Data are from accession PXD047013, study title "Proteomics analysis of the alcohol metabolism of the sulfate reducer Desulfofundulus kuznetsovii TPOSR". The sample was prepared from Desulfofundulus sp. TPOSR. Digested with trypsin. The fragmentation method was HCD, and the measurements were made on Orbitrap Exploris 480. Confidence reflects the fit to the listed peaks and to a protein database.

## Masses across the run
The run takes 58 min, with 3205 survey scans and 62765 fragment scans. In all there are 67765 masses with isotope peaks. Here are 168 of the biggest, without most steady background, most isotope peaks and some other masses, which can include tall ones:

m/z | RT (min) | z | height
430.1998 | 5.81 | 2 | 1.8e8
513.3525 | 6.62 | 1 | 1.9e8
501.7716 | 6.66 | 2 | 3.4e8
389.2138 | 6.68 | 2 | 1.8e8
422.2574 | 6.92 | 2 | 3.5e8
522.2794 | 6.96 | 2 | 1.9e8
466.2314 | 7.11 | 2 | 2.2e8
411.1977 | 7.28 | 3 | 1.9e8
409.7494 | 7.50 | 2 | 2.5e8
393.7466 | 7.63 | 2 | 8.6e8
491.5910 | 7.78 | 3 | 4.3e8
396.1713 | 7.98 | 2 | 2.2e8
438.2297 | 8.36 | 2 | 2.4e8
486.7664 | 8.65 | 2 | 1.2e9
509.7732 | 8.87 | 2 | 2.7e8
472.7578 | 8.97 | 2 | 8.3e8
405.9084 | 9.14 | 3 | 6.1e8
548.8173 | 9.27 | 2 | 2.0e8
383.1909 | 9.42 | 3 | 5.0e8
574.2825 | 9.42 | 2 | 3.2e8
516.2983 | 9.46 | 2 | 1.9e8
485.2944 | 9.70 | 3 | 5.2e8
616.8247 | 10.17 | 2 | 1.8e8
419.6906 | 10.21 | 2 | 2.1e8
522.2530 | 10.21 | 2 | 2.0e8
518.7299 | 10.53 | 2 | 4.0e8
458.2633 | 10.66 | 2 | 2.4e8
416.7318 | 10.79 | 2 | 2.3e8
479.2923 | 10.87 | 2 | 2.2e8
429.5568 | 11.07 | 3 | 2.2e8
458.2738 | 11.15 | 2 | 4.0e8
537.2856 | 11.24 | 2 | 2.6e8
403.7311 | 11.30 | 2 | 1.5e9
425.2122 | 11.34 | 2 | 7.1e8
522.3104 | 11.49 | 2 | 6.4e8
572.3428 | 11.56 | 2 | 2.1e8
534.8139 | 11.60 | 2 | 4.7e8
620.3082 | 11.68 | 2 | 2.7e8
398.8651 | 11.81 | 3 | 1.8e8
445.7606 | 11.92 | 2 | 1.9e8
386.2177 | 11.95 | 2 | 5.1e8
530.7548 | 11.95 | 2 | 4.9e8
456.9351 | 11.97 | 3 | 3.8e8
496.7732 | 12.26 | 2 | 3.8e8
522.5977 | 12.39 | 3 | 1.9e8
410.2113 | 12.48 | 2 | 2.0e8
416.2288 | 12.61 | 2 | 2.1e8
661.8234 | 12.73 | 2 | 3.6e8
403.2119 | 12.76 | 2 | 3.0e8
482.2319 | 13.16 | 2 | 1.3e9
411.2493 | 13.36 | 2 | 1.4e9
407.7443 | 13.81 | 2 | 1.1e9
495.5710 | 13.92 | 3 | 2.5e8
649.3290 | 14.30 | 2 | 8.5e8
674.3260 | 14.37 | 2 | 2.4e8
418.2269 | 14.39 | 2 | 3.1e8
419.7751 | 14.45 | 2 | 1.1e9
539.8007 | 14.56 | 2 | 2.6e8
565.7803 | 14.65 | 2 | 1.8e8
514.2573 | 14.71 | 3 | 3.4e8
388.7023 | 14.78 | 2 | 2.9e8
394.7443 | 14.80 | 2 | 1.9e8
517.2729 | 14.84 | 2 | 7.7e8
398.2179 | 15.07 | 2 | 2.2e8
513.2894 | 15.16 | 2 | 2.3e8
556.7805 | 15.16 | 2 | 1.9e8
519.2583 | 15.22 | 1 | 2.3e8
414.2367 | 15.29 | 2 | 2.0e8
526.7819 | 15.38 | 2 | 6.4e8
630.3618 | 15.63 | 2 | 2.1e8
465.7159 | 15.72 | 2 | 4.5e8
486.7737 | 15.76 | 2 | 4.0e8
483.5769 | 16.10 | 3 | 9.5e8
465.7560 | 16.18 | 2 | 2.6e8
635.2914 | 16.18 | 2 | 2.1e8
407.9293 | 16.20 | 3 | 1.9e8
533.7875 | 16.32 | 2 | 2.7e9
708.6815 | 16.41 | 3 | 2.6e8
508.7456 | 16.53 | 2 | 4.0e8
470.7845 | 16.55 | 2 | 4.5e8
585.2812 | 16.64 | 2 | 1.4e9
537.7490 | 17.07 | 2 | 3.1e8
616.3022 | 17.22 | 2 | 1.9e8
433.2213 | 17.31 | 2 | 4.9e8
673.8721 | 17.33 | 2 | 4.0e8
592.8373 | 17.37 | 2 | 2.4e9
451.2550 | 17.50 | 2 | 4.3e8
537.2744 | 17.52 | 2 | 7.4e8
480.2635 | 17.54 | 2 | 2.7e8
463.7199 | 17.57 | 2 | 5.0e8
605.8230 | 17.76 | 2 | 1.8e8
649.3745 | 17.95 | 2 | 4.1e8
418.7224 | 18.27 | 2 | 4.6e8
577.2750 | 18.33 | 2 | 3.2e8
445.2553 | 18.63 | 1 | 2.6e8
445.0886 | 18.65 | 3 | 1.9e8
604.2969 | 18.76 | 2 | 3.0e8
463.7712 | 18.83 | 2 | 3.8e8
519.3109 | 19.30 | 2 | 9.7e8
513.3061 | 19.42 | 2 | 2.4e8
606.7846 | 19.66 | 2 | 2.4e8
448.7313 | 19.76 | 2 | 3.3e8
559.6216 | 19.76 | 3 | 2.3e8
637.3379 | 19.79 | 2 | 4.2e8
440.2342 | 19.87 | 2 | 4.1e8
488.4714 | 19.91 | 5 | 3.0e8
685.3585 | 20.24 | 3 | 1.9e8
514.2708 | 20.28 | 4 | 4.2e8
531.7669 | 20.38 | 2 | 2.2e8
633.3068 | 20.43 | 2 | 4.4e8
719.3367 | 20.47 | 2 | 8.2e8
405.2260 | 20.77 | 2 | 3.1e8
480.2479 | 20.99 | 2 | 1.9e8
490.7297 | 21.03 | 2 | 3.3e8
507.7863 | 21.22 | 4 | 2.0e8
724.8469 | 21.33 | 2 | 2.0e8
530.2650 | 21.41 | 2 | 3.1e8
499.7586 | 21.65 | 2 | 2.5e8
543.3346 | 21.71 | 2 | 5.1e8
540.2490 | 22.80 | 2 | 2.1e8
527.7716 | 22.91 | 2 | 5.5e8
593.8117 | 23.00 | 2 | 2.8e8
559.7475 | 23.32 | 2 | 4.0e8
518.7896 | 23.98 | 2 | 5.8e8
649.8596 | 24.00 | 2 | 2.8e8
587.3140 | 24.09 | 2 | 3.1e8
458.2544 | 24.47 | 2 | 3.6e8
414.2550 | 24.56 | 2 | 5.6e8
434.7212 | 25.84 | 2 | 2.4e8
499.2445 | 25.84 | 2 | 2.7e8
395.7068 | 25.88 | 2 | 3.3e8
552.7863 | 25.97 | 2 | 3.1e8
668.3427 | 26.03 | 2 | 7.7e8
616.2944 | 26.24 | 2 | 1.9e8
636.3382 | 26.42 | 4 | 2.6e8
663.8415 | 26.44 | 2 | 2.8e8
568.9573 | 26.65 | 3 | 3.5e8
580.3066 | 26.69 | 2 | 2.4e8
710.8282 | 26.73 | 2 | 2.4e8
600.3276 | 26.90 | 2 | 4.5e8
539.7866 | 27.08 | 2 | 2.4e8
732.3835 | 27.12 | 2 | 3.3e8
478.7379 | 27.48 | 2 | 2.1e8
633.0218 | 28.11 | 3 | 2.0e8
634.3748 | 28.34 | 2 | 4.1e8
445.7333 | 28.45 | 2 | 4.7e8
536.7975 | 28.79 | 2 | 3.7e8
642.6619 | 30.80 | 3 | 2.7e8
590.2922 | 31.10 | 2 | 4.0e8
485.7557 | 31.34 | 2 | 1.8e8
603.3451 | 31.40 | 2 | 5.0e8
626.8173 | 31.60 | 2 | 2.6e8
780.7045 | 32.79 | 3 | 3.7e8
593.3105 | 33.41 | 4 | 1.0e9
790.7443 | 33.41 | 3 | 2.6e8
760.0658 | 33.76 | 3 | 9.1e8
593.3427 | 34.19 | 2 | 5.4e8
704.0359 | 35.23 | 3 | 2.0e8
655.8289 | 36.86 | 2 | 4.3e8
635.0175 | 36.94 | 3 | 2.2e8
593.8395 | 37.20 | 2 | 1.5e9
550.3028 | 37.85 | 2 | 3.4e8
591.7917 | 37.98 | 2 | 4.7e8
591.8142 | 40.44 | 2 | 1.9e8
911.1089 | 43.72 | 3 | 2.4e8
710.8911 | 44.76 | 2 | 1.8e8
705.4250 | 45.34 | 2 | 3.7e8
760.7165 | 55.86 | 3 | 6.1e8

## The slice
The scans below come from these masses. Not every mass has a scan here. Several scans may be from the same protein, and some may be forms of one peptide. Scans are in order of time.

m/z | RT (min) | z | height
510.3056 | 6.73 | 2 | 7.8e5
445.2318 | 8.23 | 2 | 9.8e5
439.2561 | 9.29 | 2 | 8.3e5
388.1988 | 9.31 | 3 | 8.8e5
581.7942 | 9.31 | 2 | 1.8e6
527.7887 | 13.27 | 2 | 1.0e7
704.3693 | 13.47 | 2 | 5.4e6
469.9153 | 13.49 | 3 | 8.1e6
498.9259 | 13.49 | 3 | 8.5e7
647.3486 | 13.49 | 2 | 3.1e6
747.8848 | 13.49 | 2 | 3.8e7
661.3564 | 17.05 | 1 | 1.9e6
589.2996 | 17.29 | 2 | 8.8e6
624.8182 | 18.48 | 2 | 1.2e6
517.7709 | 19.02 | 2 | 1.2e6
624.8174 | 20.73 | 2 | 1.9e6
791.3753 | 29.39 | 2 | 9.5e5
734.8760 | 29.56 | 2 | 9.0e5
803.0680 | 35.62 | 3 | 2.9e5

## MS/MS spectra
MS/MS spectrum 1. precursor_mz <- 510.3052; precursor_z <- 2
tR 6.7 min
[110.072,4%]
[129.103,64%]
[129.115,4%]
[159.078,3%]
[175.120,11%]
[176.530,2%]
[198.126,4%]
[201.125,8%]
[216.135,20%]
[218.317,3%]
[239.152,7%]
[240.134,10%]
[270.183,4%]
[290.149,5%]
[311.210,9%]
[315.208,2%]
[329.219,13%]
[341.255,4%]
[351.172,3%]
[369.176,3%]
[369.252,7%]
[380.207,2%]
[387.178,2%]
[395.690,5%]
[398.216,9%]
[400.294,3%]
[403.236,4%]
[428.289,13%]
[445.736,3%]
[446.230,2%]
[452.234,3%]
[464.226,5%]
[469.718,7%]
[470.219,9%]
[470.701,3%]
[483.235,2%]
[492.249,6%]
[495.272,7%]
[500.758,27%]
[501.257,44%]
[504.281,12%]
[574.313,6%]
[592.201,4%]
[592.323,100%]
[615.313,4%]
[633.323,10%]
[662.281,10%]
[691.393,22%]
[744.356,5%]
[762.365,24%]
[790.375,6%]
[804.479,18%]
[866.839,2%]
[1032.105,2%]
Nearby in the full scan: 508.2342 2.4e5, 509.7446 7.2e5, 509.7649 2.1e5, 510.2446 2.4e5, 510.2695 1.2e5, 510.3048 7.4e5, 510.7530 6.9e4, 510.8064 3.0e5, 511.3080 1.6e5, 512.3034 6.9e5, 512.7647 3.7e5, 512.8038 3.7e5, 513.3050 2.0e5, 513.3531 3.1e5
Peak identities: 175.120 = y1+, 592.323 = y5+, 804.479 = y7+, 216.135 = b2+, 315.208 = b3+, 428.289 = b4+, 198.126 = b2-H2O+, 400.294 = a4+, 290.149 = internal-AFA, 129.115 = imm. R
Best match: KSVLQAFAR
Certainty: fairly high
Source protein: ATP-binding protein (SAMN02745219_01082, A0A1M6E0A6, Desulfofundulus thermosubterraneus)

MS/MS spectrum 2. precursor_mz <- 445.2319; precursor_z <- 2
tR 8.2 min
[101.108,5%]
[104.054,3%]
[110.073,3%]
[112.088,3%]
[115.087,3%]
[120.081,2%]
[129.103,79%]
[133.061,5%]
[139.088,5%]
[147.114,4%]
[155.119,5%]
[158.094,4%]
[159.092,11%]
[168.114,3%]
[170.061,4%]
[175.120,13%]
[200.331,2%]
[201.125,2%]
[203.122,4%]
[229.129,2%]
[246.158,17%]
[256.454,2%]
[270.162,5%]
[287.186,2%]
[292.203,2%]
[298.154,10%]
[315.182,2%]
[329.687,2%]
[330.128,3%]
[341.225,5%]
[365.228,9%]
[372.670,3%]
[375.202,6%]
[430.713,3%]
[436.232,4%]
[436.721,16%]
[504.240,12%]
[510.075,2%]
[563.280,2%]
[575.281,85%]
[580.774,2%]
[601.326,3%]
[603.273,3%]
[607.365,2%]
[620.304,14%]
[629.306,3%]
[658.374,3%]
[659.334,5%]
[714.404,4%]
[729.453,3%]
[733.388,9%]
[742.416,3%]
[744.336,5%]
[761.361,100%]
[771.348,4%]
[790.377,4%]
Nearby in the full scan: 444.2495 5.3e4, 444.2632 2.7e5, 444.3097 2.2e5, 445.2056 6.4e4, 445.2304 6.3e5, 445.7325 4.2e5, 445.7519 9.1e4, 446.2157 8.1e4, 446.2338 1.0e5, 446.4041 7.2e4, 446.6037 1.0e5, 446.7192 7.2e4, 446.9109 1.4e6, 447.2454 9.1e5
Peak identities: 175.120 = y1+, 246.158 = y2+, 375.202 = y3+, 504.240 = y4+, 575.281 = y5+, 761.361 = y6+, 315.182 = b2+, 158.094 = y1-NH3+, 229.129 = y2-NH3+, 744.336 = y6-NH3+, 372.670 = y6-NH3++, 298.154 = b2-NH3+, 101.108 = a1+, 287.186 = a2+, 436.232 = p-H2O++, 436.721 = p-NH3++, 112.088 = imm. R-NH3, 159.092 = imm. W
Best match: KWAEEAR
Certainty: high
Source protein: ATP-binding protein (SAMN02745219_01082, A0A1M6E0A6, Desulfofundulus thermosubterraneus)

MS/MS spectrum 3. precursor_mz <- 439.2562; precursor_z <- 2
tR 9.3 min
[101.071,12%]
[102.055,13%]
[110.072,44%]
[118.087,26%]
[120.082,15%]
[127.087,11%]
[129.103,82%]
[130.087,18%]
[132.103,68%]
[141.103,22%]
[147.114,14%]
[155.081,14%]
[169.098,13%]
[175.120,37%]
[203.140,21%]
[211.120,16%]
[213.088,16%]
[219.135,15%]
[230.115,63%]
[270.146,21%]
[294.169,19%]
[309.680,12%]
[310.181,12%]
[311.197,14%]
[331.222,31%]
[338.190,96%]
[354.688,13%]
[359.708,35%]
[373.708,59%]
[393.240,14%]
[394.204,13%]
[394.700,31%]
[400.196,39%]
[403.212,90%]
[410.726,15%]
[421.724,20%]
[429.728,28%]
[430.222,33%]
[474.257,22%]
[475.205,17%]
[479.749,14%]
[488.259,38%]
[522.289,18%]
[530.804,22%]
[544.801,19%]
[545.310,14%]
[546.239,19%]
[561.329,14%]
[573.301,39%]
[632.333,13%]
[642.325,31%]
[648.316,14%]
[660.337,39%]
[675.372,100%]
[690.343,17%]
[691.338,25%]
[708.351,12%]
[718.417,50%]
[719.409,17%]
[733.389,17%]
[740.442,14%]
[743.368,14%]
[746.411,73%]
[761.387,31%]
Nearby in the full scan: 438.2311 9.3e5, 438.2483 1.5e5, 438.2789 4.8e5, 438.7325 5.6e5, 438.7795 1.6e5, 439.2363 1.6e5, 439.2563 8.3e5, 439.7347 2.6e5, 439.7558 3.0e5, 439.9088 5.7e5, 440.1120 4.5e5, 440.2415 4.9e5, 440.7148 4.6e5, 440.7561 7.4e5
Peak identities: 132.103 = y1+, 203.140 = y2+, 740.442 = y8+, 294.169 = b2+, 393.240 = b3+, 561.329 = b5+, 309.680 = b6++, 675.372 = b7+, 338.190 = b7++, 746.411 = b8+, 373.708 = b8++, 718.417 = a8+, 110.072 = imm. H
Best match: HRVPAGGAL
Certainty: high
Source protein: Methylenetetrahydrofolate--tRNA-(uracil-5-)-methyltransferase TrmFO (trmFO, A0A1M6EXW7, Desulfofundulus thermosubterraneus)

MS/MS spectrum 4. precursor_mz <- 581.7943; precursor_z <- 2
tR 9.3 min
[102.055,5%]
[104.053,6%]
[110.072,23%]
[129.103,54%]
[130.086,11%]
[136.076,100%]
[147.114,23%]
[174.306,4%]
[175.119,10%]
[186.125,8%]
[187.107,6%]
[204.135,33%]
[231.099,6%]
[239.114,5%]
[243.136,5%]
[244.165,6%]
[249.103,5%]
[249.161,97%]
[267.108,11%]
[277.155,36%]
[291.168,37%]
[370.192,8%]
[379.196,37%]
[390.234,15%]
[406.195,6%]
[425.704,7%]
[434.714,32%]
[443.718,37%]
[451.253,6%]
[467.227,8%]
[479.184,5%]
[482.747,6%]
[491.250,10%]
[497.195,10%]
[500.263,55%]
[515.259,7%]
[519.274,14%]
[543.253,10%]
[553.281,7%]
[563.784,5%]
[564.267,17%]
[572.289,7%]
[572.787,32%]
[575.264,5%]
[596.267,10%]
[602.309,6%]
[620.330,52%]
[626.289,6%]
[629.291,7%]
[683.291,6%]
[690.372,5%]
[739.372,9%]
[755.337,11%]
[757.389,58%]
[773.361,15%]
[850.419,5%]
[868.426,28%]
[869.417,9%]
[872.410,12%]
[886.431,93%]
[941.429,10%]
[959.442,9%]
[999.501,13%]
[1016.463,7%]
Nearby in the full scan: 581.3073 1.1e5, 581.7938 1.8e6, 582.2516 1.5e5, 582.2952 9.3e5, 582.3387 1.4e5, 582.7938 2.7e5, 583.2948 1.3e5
Peak identities: 147.114 = y1+, 204.135 = y2+, 291.168 = y3+, 390.234 = y4+, 519.274 = y5+, 620.330 = y6+, 757.389 = y7+, 379.196 = y7++, 886.431 = y8+, 443.718 = y8++, 999.501 = y9+, 500.263 = y9++, 277.155 = b2+, 406.195 = b3+, 543.253 = b4+, 773.361 = b6+, 872.410 = b7+, 959.442 = b8+, 1016.463 = b9+, 129.103 = y1-H2O+, 130.086 = y1-NH3+, 186.125 = y2-H2O+, 187.107 = y2-NH3+, 602.309 = y6-H2O+, 739.372 = y7-H2O+, 370.192 = y7-H2O++, 868.426 = y8-H2O+, 869.417 = y8-NH3+, 434.714 = y8-H2O++, 491.250 = y9-H2O++, 626.289 = b5-H2O+, 755.337 = b6-H2O+, 941.429 = b8-H2O+, 249.161 = a2+, 515.259 = a4+, 572.787 = p-H2O++, 231.099 = internal-TE, 239.114 = internal-HT, 243.136 = internal-LE, 267.108 = internal-EH, 467.227 = internal-HTEV, 102.055 = imm. E, 110.072 = imm. H, 136.076 = imm. Y
Best match: YLEHTEVSGK
Certainty: high
Source protein: ATP-binding protein (SAMN02745219_01082, A0A1M6E0A6, Desulfofundulus thermosubterraneus)

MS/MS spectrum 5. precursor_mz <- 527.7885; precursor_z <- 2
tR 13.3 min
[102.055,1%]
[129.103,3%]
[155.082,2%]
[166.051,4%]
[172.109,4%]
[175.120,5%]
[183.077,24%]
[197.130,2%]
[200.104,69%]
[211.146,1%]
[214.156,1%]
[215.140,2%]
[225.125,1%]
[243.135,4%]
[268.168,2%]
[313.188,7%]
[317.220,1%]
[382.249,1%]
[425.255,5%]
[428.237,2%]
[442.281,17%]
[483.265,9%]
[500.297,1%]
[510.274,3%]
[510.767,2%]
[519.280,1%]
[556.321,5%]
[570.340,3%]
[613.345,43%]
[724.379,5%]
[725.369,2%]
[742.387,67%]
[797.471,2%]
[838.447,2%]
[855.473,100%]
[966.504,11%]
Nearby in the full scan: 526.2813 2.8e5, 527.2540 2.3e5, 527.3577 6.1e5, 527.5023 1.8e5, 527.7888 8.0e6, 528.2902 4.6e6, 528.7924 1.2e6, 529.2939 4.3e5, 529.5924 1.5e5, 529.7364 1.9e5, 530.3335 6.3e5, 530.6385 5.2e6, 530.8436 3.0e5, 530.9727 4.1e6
Peak identities: 175.120 = y1+, 442.281 = y4+, 556.321 = y5+, 613.345 = y6+, 742.387 = y7+, 855.473 = y8+, 428.237 = y8++, 200.104 = b2+, 313.188 = b3+, 425.255 = y4-NH3+, 724.379 = y7-H2O+, 838.447 = y8-NH3+, 966.504 = y9-NH3+, 483.265 = y9-H2O++, 183.077 = b2-NH3+, 172.109 = a2+, 519.280 = p-NH3++, 155.082 = internal-PG, 215.140 = internal-IE-CO, 225.125 = internal-IE-H2O, 243.135 = internal-IE, 268.168 = internal-PGL, 102.055 = imm. E
Best match: AQIEGNPGLR
Certainty: high
Source protein: ATP-binding protein (SAMN02745219_01082, A0A1M6E0A6, Desulfofundulus thermosubterraneus)

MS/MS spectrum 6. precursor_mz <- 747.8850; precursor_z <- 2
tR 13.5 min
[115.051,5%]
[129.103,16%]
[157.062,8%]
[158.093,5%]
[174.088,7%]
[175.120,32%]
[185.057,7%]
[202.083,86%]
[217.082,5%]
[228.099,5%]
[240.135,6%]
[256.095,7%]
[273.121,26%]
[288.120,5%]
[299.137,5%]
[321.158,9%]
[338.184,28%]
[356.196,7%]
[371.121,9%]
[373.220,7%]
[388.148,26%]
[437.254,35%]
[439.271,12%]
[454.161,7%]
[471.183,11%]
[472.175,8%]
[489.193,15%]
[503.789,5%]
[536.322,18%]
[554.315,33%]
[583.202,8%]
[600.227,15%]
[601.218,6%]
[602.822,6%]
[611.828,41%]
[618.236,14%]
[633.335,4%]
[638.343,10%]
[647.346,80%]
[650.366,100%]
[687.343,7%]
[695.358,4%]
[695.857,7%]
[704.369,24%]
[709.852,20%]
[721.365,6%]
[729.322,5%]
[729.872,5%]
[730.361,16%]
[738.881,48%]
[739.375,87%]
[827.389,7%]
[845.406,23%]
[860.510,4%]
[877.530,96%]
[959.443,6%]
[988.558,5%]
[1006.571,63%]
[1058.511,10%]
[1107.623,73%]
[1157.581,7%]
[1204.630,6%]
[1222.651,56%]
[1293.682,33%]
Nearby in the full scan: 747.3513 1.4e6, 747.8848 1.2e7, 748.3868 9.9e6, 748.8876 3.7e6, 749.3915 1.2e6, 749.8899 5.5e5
Peak identities: 175.120 = y1+, 338.184 = y2+, 437.254 = y3+, 536.322 = y4+, 650.366 = y5+, 877.530 = y7+, 439.271 = y7++, 1006.571 = y8+, 503.789 = y8++, 1107.623 = y9+, 554.315 = y9++, 1222.651 = y10+, 611.828 = y10++, 1293.682 = y11+, 647.346 = y11++, 704.369 = y12++, 202.083 = b2+, 273.121 = b3+, 388.148 = b4+, 489.193 = b5+, 618.236 = b6+, 845.406 = b8+, 959.443 = b9+, 1058.511 = b10+, 1157.581 = b11+, 158.093 = y1-NH3+, 321.158 = y2-NH3+, 633.335 = y5-NH3+, 860.510 = y7-NH3+, 988.558 = y8-H2O+, 1204.630 = y10-H2O+, 602.822 = y10-H2O++, 638.343 = y11-H2O++, 695.358 = y12-H2O++, 695.857 = y12-NH3++, 185.057 = b2-NH3+, 256.095 = b3-NH3+, 371.121 = b4-NH3+, 471.183 = b5-H2O+, 472.175 = b5-NH3+, 600.227 = b6-H2O+, 601.218 = b6-NH3+, 827.389 = b8-H2O+, 174.088 = a2+, 738.881 = p-H2O++, 739.375 = p-NH3++, 217.082 = internal-DT, 288.120 = internal-ADT
Best match: SNADTEKVNVVYR
Certainty: high
Source protein: Ribosome hibernation promoting factor (hpf, A0A1M6BYM2, Desulfofundulus thermosubterraneus)

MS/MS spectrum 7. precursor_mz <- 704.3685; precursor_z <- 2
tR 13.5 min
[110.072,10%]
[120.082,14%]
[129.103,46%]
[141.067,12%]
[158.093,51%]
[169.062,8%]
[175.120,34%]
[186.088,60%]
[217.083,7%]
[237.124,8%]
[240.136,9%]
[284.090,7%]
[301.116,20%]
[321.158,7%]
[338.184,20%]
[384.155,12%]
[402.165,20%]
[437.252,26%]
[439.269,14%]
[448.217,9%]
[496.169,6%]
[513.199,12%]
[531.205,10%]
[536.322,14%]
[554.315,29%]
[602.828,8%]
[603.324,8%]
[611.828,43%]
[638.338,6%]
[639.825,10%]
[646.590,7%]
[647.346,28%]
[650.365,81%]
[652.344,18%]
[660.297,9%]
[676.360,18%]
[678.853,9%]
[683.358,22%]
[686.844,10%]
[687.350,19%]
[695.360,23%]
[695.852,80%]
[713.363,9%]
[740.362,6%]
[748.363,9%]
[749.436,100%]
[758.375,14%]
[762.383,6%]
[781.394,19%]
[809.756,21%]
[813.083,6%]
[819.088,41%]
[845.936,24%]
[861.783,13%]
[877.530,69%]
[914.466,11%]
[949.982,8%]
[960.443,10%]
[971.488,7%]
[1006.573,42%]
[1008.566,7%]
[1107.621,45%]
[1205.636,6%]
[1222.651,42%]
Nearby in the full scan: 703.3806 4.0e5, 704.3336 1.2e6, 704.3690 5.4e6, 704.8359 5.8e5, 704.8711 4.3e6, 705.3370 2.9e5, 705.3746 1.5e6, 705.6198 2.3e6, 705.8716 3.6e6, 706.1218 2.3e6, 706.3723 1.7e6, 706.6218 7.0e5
Against scan 6, the neutral mass is about 87.03 Da lighter. The two peak together, so the shorter may have broken off the longer in the ion source. The peaks in common include that scan's y7+, y7++, y8+, y9+, y9++, y10+, y10++ and y11++. Shifted by that mass: that scan's b3+ to 186.088 (b2+ here), b4+ to 301.116 (b3+ here), b5+ to 402.165 (b4+ here), b6+ to 531.205 (b5+ here), b8+ to 758.375 (b7+ here).
Peak identities: 175.120 = y1+, 338.184 = y2+, 437.252 = y3+, 536.322 = y4+, 650.365 = y5+, 749.436 = y6+, 877.530 = y7+, 439.269 = y7++, 1006.573 = y8+, 1107.621 = y9+, 554.315 = y9++, 1222.651 = y10+, 611.828 = y10++, 647.346 = y11++, 186.088 = b2+, 301.116 = b3+, 402.165 = b4+, 531.205 = b5+, 758.375 = b7+, 971.488 = b9+, 321.158 = y2-NH3+, 602.828 = y10-H2O++, 638.338 = y11-H2O++, 169.062 = b2-NH3+, 284.090 = b3-NH3+, 384.155 = b4-H2O+, 513.199 = b5-H2O+, 740.362 = b7-H2O+, 158.093 = a2+, 695.360 = p-H2O++, 695.852 = p-NH3++, 217.083 = internal-DT, 603.324 = y10-H2O++ iso1
Best match: NADTEKVNVVYR
Certainty: high
Source protein: Ribosome hibernation promoting factor (hpf, A0A1M6BYM2, Desulfofundulus thermosubterraneus)

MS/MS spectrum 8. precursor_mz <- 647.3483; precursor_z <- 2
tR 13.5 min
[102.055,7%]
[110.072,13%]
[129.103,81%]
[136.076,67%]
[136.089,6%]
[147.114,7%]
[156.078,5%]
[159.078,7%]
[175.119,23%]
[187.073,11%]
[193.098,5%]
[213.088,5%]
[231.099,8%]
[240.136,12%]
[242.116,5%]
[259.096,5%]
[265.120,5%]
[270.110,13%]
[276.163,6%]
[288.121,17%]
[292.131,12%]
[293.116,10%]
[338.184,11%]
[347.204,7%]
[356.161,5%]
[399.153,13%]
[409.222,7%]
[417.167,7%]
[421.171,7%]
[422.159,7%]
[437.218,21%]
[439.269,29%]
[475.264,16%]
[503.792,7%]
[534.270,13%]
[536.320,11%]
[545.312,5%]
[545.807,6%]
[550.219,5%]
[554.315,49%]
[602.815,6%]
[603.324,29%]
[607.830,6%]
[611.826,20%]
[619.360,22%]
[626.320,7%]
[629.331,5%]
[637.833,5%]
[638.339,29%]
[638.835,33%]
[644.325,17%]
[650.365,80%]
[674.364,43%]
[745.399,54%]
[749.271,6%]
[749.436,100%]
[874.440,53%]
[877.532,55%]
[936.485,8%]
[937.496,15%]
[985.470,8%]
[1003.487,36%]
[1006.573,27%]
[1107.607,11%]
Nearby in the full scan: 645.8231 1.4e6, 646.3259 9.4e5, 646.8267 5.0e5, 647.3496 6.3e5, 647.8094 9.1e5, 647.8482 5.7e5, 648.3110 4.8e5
Relative to scan 7, the neutral mass is about 114.04 Da lighter. The two peak together, so the shorter may have broken off the longer in the ion source. The peaks in common include that scan's y5+, y6+, y7+, y7++, y8+, y9+, y9++ and y10++. Shifted by that mass: that scan's b3+ to 187.073 (b2+ here), b4+ to 288.121 (b3+ here), b5+ to 417.167 (b4+ here), b7+ to 644.325 (b6+ here).
Peak identities: 175.119 = y1+, 338.184 = y2+, 536.320 = y4+, 650.365 = y5+, 749.436 = y6+, 877.532 = y7+, 439.269 = y7++, 1006.573 = y8+, 503.792 = y8++, 1107.607 = y9+, 554.315 = y9++, 611.826 = y10++, 187.073 = b2+, 288.121 = b3+, 417.167 = b4+, 644.325 = b6+, 545.312 = y9-H2O++, 545.807 = y9-NH3++, 602.815 = y10-H2O++, 603.324 = y10-NH3++, 270.110 = b3-H2O+, 399.153 = b4-H2O+, 626.320 = b6-H2O+, 159.078 = a2+, 638.339 = p-H2O++, 638.835 = p-NH3++, 213.088 = internal-TE-H2O, 231.099 = internal-TE, 102.055 = imm. E, 136.076 = imm. Y
Best match: ADTEKVNVVYR
Certainty: high
Source protein: Ribosome hibernation promoting factor (hpf, A0A1M6BYM2, Desulfofundulus thermosubterraneus)

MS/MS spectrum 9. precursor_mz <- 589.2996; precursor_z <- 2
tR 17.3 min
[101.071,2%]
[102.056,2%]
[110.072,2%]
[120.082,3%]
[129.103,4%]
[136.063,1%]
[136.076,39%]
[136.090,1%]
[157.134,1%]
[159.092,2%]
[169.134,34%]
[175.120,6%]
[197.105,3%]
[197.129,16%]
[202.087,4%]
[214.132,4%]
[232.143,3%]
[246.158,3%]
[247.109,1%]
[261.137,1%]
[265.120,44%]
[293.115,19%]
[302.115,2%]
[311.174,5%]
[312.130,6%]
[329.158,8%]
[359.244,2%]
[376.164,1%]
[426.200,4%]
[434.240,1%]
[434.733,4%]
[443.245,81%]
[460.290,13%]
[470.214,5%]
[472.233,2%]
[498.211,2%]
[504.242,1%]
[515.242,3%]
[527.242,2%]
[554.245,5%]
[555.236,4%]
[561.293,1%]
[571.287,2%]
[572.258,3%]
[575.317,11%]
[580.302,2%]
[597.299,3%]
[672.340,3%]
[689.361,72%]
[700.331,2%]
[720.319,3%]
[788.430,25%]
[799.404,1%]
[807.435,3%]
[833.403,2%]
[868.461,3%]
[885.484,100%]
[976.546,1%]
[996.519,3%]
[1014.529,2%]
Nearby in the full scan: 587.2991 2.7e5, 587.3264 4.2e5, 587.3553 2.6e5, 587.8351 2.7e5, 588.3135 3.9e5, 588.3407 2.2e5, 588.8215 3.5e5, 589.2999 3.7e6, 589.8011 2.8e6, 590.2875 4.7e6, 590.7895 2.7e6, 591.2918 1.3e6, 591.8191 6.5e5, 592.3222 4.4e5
Peak identities: 175.120 = y1+, 246.158 = y2+, 359.244 = y3+, 460.290 = y4+, 575.317 = y5+, 689.361 = y6+, 788.430 = y7+, 885.484 = y8+, 443.245 = y8++, 1014.529 = y9+, 293.115 = b2+, 672.340 = y6-NH3+, 868.461 = y8-NH3+, 434.240 = y8-H2O++, 434.733 = y8-NH3++, 996.519 = y9-H2O+, 265.120 = a2+, 169.134 = internal-PV-CO, 197.129 = internal-PV, 311.174 = internal-PVN, 426.200 = internal-PVND, 102.056 = imm. E, 136.076 = imm. Y
Best match: YEPVNDTLAR
Certainty: high
Source protein: ATP-binding protein (SAMN02745219_01082, A0A1M6E0A6, Desulfofundulus thermosubterraneus)

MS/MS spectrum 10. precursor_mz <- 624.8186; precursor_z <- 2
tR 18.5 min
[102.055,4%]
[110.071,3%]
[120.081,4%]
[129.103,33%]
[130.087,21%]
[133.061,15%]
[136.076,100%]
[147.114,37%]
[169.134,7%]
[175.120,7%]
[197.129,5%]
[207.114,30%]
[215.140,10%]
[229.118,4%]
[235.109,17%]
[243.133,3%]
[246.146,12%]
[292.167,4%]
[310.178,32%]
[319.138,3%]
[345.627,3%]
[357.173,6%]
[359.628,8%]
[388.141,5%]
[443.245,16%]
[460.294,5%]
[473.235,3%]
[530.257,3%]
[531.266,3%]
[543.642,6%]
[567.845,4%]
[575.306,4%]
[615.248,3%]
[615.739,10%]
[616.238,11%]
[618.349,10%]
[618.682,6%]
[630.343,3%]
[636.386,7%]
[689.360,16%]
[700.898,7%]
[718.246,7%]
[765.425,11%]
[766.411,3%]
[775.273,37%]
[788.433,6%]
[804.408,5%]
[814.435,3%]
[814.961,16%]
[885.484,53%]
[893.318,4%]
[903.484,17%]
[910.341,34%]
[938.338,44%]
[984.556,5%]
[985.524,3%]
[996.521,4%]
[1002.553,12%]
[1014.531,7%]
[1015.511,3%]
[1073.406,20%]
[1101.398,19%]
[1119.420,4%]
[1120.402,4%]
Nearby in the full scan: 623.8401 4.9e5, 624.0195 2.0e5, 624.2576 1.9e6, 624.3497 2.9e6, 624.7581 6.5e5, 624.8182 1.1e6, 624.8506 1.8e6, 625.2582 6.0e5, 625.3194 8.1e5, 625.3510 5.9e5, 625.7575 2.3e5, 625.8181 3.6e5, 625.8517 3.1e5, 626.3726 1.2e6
Against scan 9, this peptide measures about 71.04 Da heavier. Shared peaks include scan 9's y1+, y4+, y6+, y7+, y8+, y8++ and y9+.
Peak identities: 175.120 = y1+, 460.294 = y4+, 689.360 = y6+, 788.433 = y7+, 885.484 = y8+, 443.245 = y8++, 1014.531 = y9+, 235.109 = b2+, 996.521 = y9-H2O+, 207.114 = a2+, 102.055 = imm. E, 136.076 = imm. Y
Best match: AYEPVNDTLAR
Certainty: high
Source protein: ATP-binding protein (SAMN02745219_01082, A0A1M6E0A6, Desulfofundulus thermosubterraneus)

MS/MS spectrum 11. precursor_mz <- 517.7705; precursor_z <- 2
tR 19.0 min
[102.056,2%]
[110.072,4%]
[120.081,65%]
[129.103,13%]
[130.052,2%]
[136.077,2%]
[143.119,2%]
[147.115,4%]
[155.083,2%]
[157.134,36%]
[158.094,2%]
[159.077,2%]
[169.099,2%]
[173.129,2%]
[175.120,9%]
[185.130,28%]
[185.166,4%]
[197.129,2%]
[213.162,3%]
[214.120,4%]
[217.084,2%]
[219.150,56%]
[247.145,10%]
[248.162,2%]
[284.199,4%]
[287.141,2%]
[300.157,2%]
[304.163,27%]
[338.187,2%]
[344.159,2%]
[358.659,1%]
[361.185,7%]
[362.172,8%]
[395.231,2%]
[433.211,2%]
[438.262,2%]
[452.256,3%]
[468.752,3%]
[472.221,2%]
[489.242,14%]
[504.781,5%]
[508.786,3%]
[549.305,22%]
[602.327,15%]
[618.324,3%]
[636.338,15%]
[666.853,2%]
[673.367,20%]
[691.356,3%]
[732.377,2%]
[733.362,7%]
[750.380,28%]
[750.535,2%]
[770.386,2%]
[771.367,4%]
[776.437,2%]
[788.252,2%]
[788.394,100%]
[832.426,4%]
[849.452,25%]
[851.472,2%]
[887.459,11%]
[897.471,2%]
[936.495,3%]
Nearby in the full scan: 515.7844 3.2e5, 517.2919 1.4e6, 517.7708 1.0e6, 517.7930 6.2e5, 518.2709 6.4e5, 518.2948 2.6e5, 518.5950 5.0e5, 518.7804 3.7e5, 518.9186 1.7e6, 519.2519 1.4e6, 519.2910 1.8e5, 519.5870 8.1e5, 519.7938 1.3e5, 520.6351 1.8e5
Peak identities: 175.120 = y1+, 304.163 = y2+, 361.185 = y3+, 489.242 = y4+, 602.327 = y5+, 673.367 = y6+, 788.394 = y7+, 887.459 = y8+, 247.145 = b2+, 362.172 = b3+, 433.211 = b4+, 158.094 = y1-NH3+, 472.221 = y4-NH3+, 770.386 = y7-H2O+, 771.367 = y7-NH3+, 344.159 = b3-H2O+, 219.150 = a2+, 300.157 = internal-DAL, 102.056 = imm. E, 120.081 = imm. F
Best match: FVDALQGER
Certainty: high
Source protein: ATP-binding protein (SAMN02745219_01082, A0A1M6E0A6, Desulfofundulus thermosubterraneus)
Likely co-fragmented peptide: ALVNSPGFTK/2 at m/z 517.29, with 147.115 = y1+, 185.130 = b2+, 248.162 = y2+, 284.199 = b3+, 395.231 = y3+, 452.256 = y4+, 549.305 = y5+, 636.338 = y6+, 750.380 = y7+, 849.452 = y8+

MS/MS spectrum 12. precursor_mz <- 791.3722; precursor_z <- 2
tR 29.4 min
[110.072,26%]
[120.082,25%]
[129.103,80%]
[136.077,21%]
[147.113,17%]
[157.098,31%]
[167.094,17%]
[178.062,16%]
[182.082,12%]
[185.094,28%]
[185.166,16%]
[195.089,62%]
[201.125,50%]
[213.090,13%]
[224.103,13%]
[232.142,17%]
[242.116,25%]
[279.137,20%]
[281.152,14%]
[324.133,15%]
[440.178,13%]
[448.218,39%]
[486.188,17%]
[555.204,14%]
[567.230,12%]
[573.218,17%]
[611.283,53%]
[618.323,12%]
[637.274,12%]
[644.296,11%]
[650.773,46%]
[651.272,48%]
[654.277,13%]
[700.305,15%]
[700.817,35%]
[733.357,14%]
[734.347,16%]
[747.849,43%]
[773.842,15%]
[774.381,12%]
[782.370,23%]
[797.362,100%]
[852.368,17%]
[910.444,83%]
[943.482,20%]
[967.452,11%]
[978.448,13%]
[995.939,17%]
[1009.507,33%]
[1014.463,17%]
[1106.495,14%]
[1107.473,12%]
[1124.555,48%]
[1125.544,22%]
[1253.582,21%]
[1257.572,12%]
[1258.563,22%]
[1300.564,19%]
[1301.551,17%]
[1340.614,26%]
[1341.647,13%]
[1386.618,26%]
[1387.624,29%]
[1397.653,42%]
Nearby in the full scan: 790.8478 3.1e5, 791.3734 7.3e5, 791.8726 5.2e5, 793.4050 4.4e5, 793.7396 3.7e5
Peak identities: 232.142 = y2+, 448.218 = y4+, 611.283 = y5+, 797.362 = y6+, 910.444 = y7+, 1009.507 = y8+, 1124.555 = y9+, 1253.582 = y10+, 1340.614 = y11+, 1397.653 = y12+, 747.849 = y13++, 185.094 = b2+, 242.116 = b3+, 573.218 = b6+, 224.103 = b3-H2O+, 440.178 = b5-H2O+, 555.204 = b6-H2O+, 654.277 = b7-H2O+, 157.098 = a2+, 782.370 = p-H2O++, 486.188 = internal-PGSED, 136.077 = imm. Y
Best match: SPGSEDVLWYSEGR
Certainty: fairly high
Source protein: ATP-binding protein (SAMN02745219_01082, A0A1M6E0A6, Desulfofundulus thermosubterraneus)

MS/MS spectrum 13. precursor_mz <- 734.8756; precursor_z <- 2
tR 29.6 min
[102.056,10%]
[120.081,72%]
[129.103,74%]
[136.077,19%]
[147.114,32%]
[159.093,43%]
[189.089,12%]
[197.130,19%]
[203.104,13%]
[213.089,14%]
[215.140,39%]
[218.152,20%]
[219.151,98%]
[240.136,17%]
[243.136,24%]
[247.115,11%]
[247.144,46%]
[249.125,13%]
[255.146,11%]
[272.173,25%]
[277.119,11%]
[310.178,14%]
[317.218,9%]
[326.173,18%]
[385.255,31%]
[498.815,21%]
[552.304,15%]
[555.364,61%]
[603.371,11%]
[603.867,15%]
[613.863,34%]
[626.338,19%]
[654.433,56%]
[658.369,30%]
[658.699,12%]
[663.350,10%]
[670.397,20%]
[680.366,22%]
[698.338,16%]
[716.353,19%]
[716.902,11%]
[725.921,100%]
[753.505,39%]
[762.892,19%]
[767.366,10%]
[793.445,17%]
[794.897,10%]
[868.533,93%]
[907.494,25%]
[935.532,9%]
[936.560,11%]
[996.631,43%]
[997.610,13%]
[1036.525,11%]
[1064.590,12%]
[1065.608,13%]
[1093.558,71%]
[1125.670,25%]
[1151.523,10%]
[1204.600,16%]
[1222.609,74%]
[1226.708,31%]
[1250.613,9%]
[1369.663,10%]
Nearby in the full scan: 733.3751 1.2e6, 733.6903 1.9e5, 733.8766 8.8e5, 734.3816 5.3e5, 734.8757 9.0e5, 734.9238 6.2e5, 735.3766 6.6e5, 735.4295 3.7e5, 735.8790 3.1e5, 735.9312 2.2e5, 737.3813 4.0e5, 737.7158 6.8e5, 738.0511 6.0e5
Peak identities: 147.114 = y1+, 310.178 = y2+, 552.304 = y4+, 680.366 = y5+, 793.445 = y6+, 907.494 = y7+, 1036.525 = y8+, 1093.558 = y9+, 1222.609 = y10+, 1369.663 = y11+, 247.144 = b2+, 129.103 = y1-H2O+, 663.350 = y5-NH3+, 1204.600 = y10-H2O+, 219.151 = a2+, 102.056 = imm. E, 120.081 = imm. F, 136.077 = imm. Y
Best match: VFEGENLQELYK
Certainty: high
Source protein: ATP-binding protein (SAMN02745219_01082, A0A1M6E0A6, Desulfofundulus thermosubterraneus)

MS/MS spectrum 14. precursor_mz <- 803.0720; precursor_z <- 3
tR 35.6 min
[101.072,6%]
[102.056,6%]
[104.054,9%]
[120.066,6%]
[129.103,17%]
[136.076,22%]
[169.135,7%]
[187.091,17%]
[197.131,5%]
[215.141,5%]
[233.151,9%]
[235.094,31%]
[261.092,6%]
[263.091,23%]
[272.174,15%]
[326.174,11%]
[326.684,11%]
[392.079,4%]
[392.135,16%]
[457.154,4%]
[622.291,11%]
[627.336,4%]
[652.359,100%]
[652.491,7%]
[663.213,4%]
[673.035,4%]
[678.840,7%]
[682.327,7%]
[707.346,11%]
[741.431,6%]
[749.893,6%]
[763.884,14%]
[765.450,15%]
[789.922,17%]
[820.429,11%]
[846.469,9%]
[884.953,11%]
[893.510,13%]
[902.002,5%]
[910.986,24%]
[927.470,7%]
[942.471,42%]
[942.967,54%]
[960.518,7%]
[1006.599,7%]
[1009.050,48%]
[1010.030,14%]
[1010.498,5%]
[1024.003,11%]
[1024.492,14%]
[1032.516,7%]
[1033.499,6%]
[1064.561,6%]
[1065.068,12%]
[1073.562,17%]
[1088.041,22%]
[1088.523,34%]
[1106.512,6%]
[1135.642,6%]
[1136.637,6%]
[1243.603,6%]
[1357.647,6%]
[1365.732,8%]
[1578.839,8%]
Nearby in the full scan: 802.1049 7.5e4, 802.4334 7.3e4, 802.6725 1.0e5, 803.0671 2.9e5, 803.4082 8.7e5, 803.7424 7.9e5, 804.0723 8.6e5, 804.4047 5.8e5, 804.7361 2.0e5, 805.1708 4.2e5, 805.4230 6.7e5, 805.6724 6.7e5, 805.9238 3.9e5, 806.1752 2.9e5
Peak identities: 120.066 = y1+, 233.151 = y2+, 1106.512 = b9+, 1243.603 = b10+, 622.291 = b10++, 678.840 = b11++, 707.346 = b12++, 763.884 = b13++, 820.429 = b14++, 884.953 = b15++, 942.471 = b16++, 1024.003 = b17++, 1088.041 = b18++, 102.056 = y1-H2O+, 215.141 = y2-H2O+, 1088.523 = b9-H2O+, 101.072 = imm. Q, 136.076 = imm. Y, 942.967 = b16++ iso1
Best match: SVNLERDYEHIGLIEDYQIT
Certainty: high
Source protein: ATP-binding protein (SAMN02745219_01082, A0A1M6E0A6, Desulfofundulus thermosubterraneus)

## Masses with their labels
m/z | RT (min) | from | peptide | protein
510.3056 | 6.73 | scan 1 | KSVLQAFAR | ATP-binding protein (A0A1M6E0A6)
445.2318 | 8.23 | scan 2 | KWAEEAR | ATP-binding protein (A0A1M6E0A6)
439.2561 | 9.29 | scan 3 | HRVPAGGAL | trmFO
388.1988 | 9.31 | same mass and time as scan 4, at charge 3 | YLEHTEVSGK | ATP-binding protein (A0A1M6E0A6)
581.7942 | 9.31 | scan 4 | YLEHTEVSGK | ATP-binding protein (A0A1M6E0A6)
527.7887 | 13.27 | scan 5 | AQIEGNPGLR | ATP-binding protein (A0A1M6E0A6)
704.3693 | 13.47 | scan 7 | NADTEKVNVVYR | hpf
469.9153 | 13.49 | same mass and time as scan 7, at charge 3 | NADTEKVNVVYR | hpf
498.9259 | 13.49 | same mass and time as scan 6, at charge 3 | SNADTEKVNVVYR | hpf
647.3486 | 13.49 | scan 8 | ADTEKVNVVYR | hpf
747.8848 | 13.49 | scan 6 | SNADTEKVNVVYR | hpf
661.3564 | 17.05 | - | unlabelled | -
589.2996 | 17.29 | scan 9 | YEPVNDTLAR | ATP-binding protein (A0A1M6E0A6)
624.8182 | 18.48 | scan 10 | AYEPVNDTLAR | ATP-binding protein (A0A1M6E0A6)
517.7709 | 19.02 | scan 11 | FVDALQGER | ATP-binding protein (A0A1M6E0A6)
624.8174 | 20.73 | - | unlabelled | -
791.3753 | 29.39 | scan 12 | SPGSEDVLWYSEGR | ATP-binding protein (A0A1M6E0A6)
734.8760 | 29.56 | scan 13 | VFEGENLQELYK | ATP-binding protein (A0A1M6E0A6)
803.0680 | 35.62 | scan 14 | SVNLERDYEHIGLIEDYQIT | ATP-binding protein (A0A1M6E0A6)

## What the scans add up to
- Scans 1, 2, 4, 5, 9, 10, 11, 12, 13 and 14: 10 peptides of ATP-binding protein (SAMN02745219_01082, A0A1M6E0A6, Desulfofundulus thermosubterraneus). These scans cover residues 16-35, 45-53, 125-135, 286-292, 354-363, 637-650, 861-870, 974-985 and 1004-1012 of its 1134 residues.
- Scans 6, 7 and 8: 3 peptides of Ribosome hibernation promoting factor (hpf, A0A1M6BYM2, Desulfofundulus thermosubterraneus). These scans cover residues 148-160 of its 173 residues.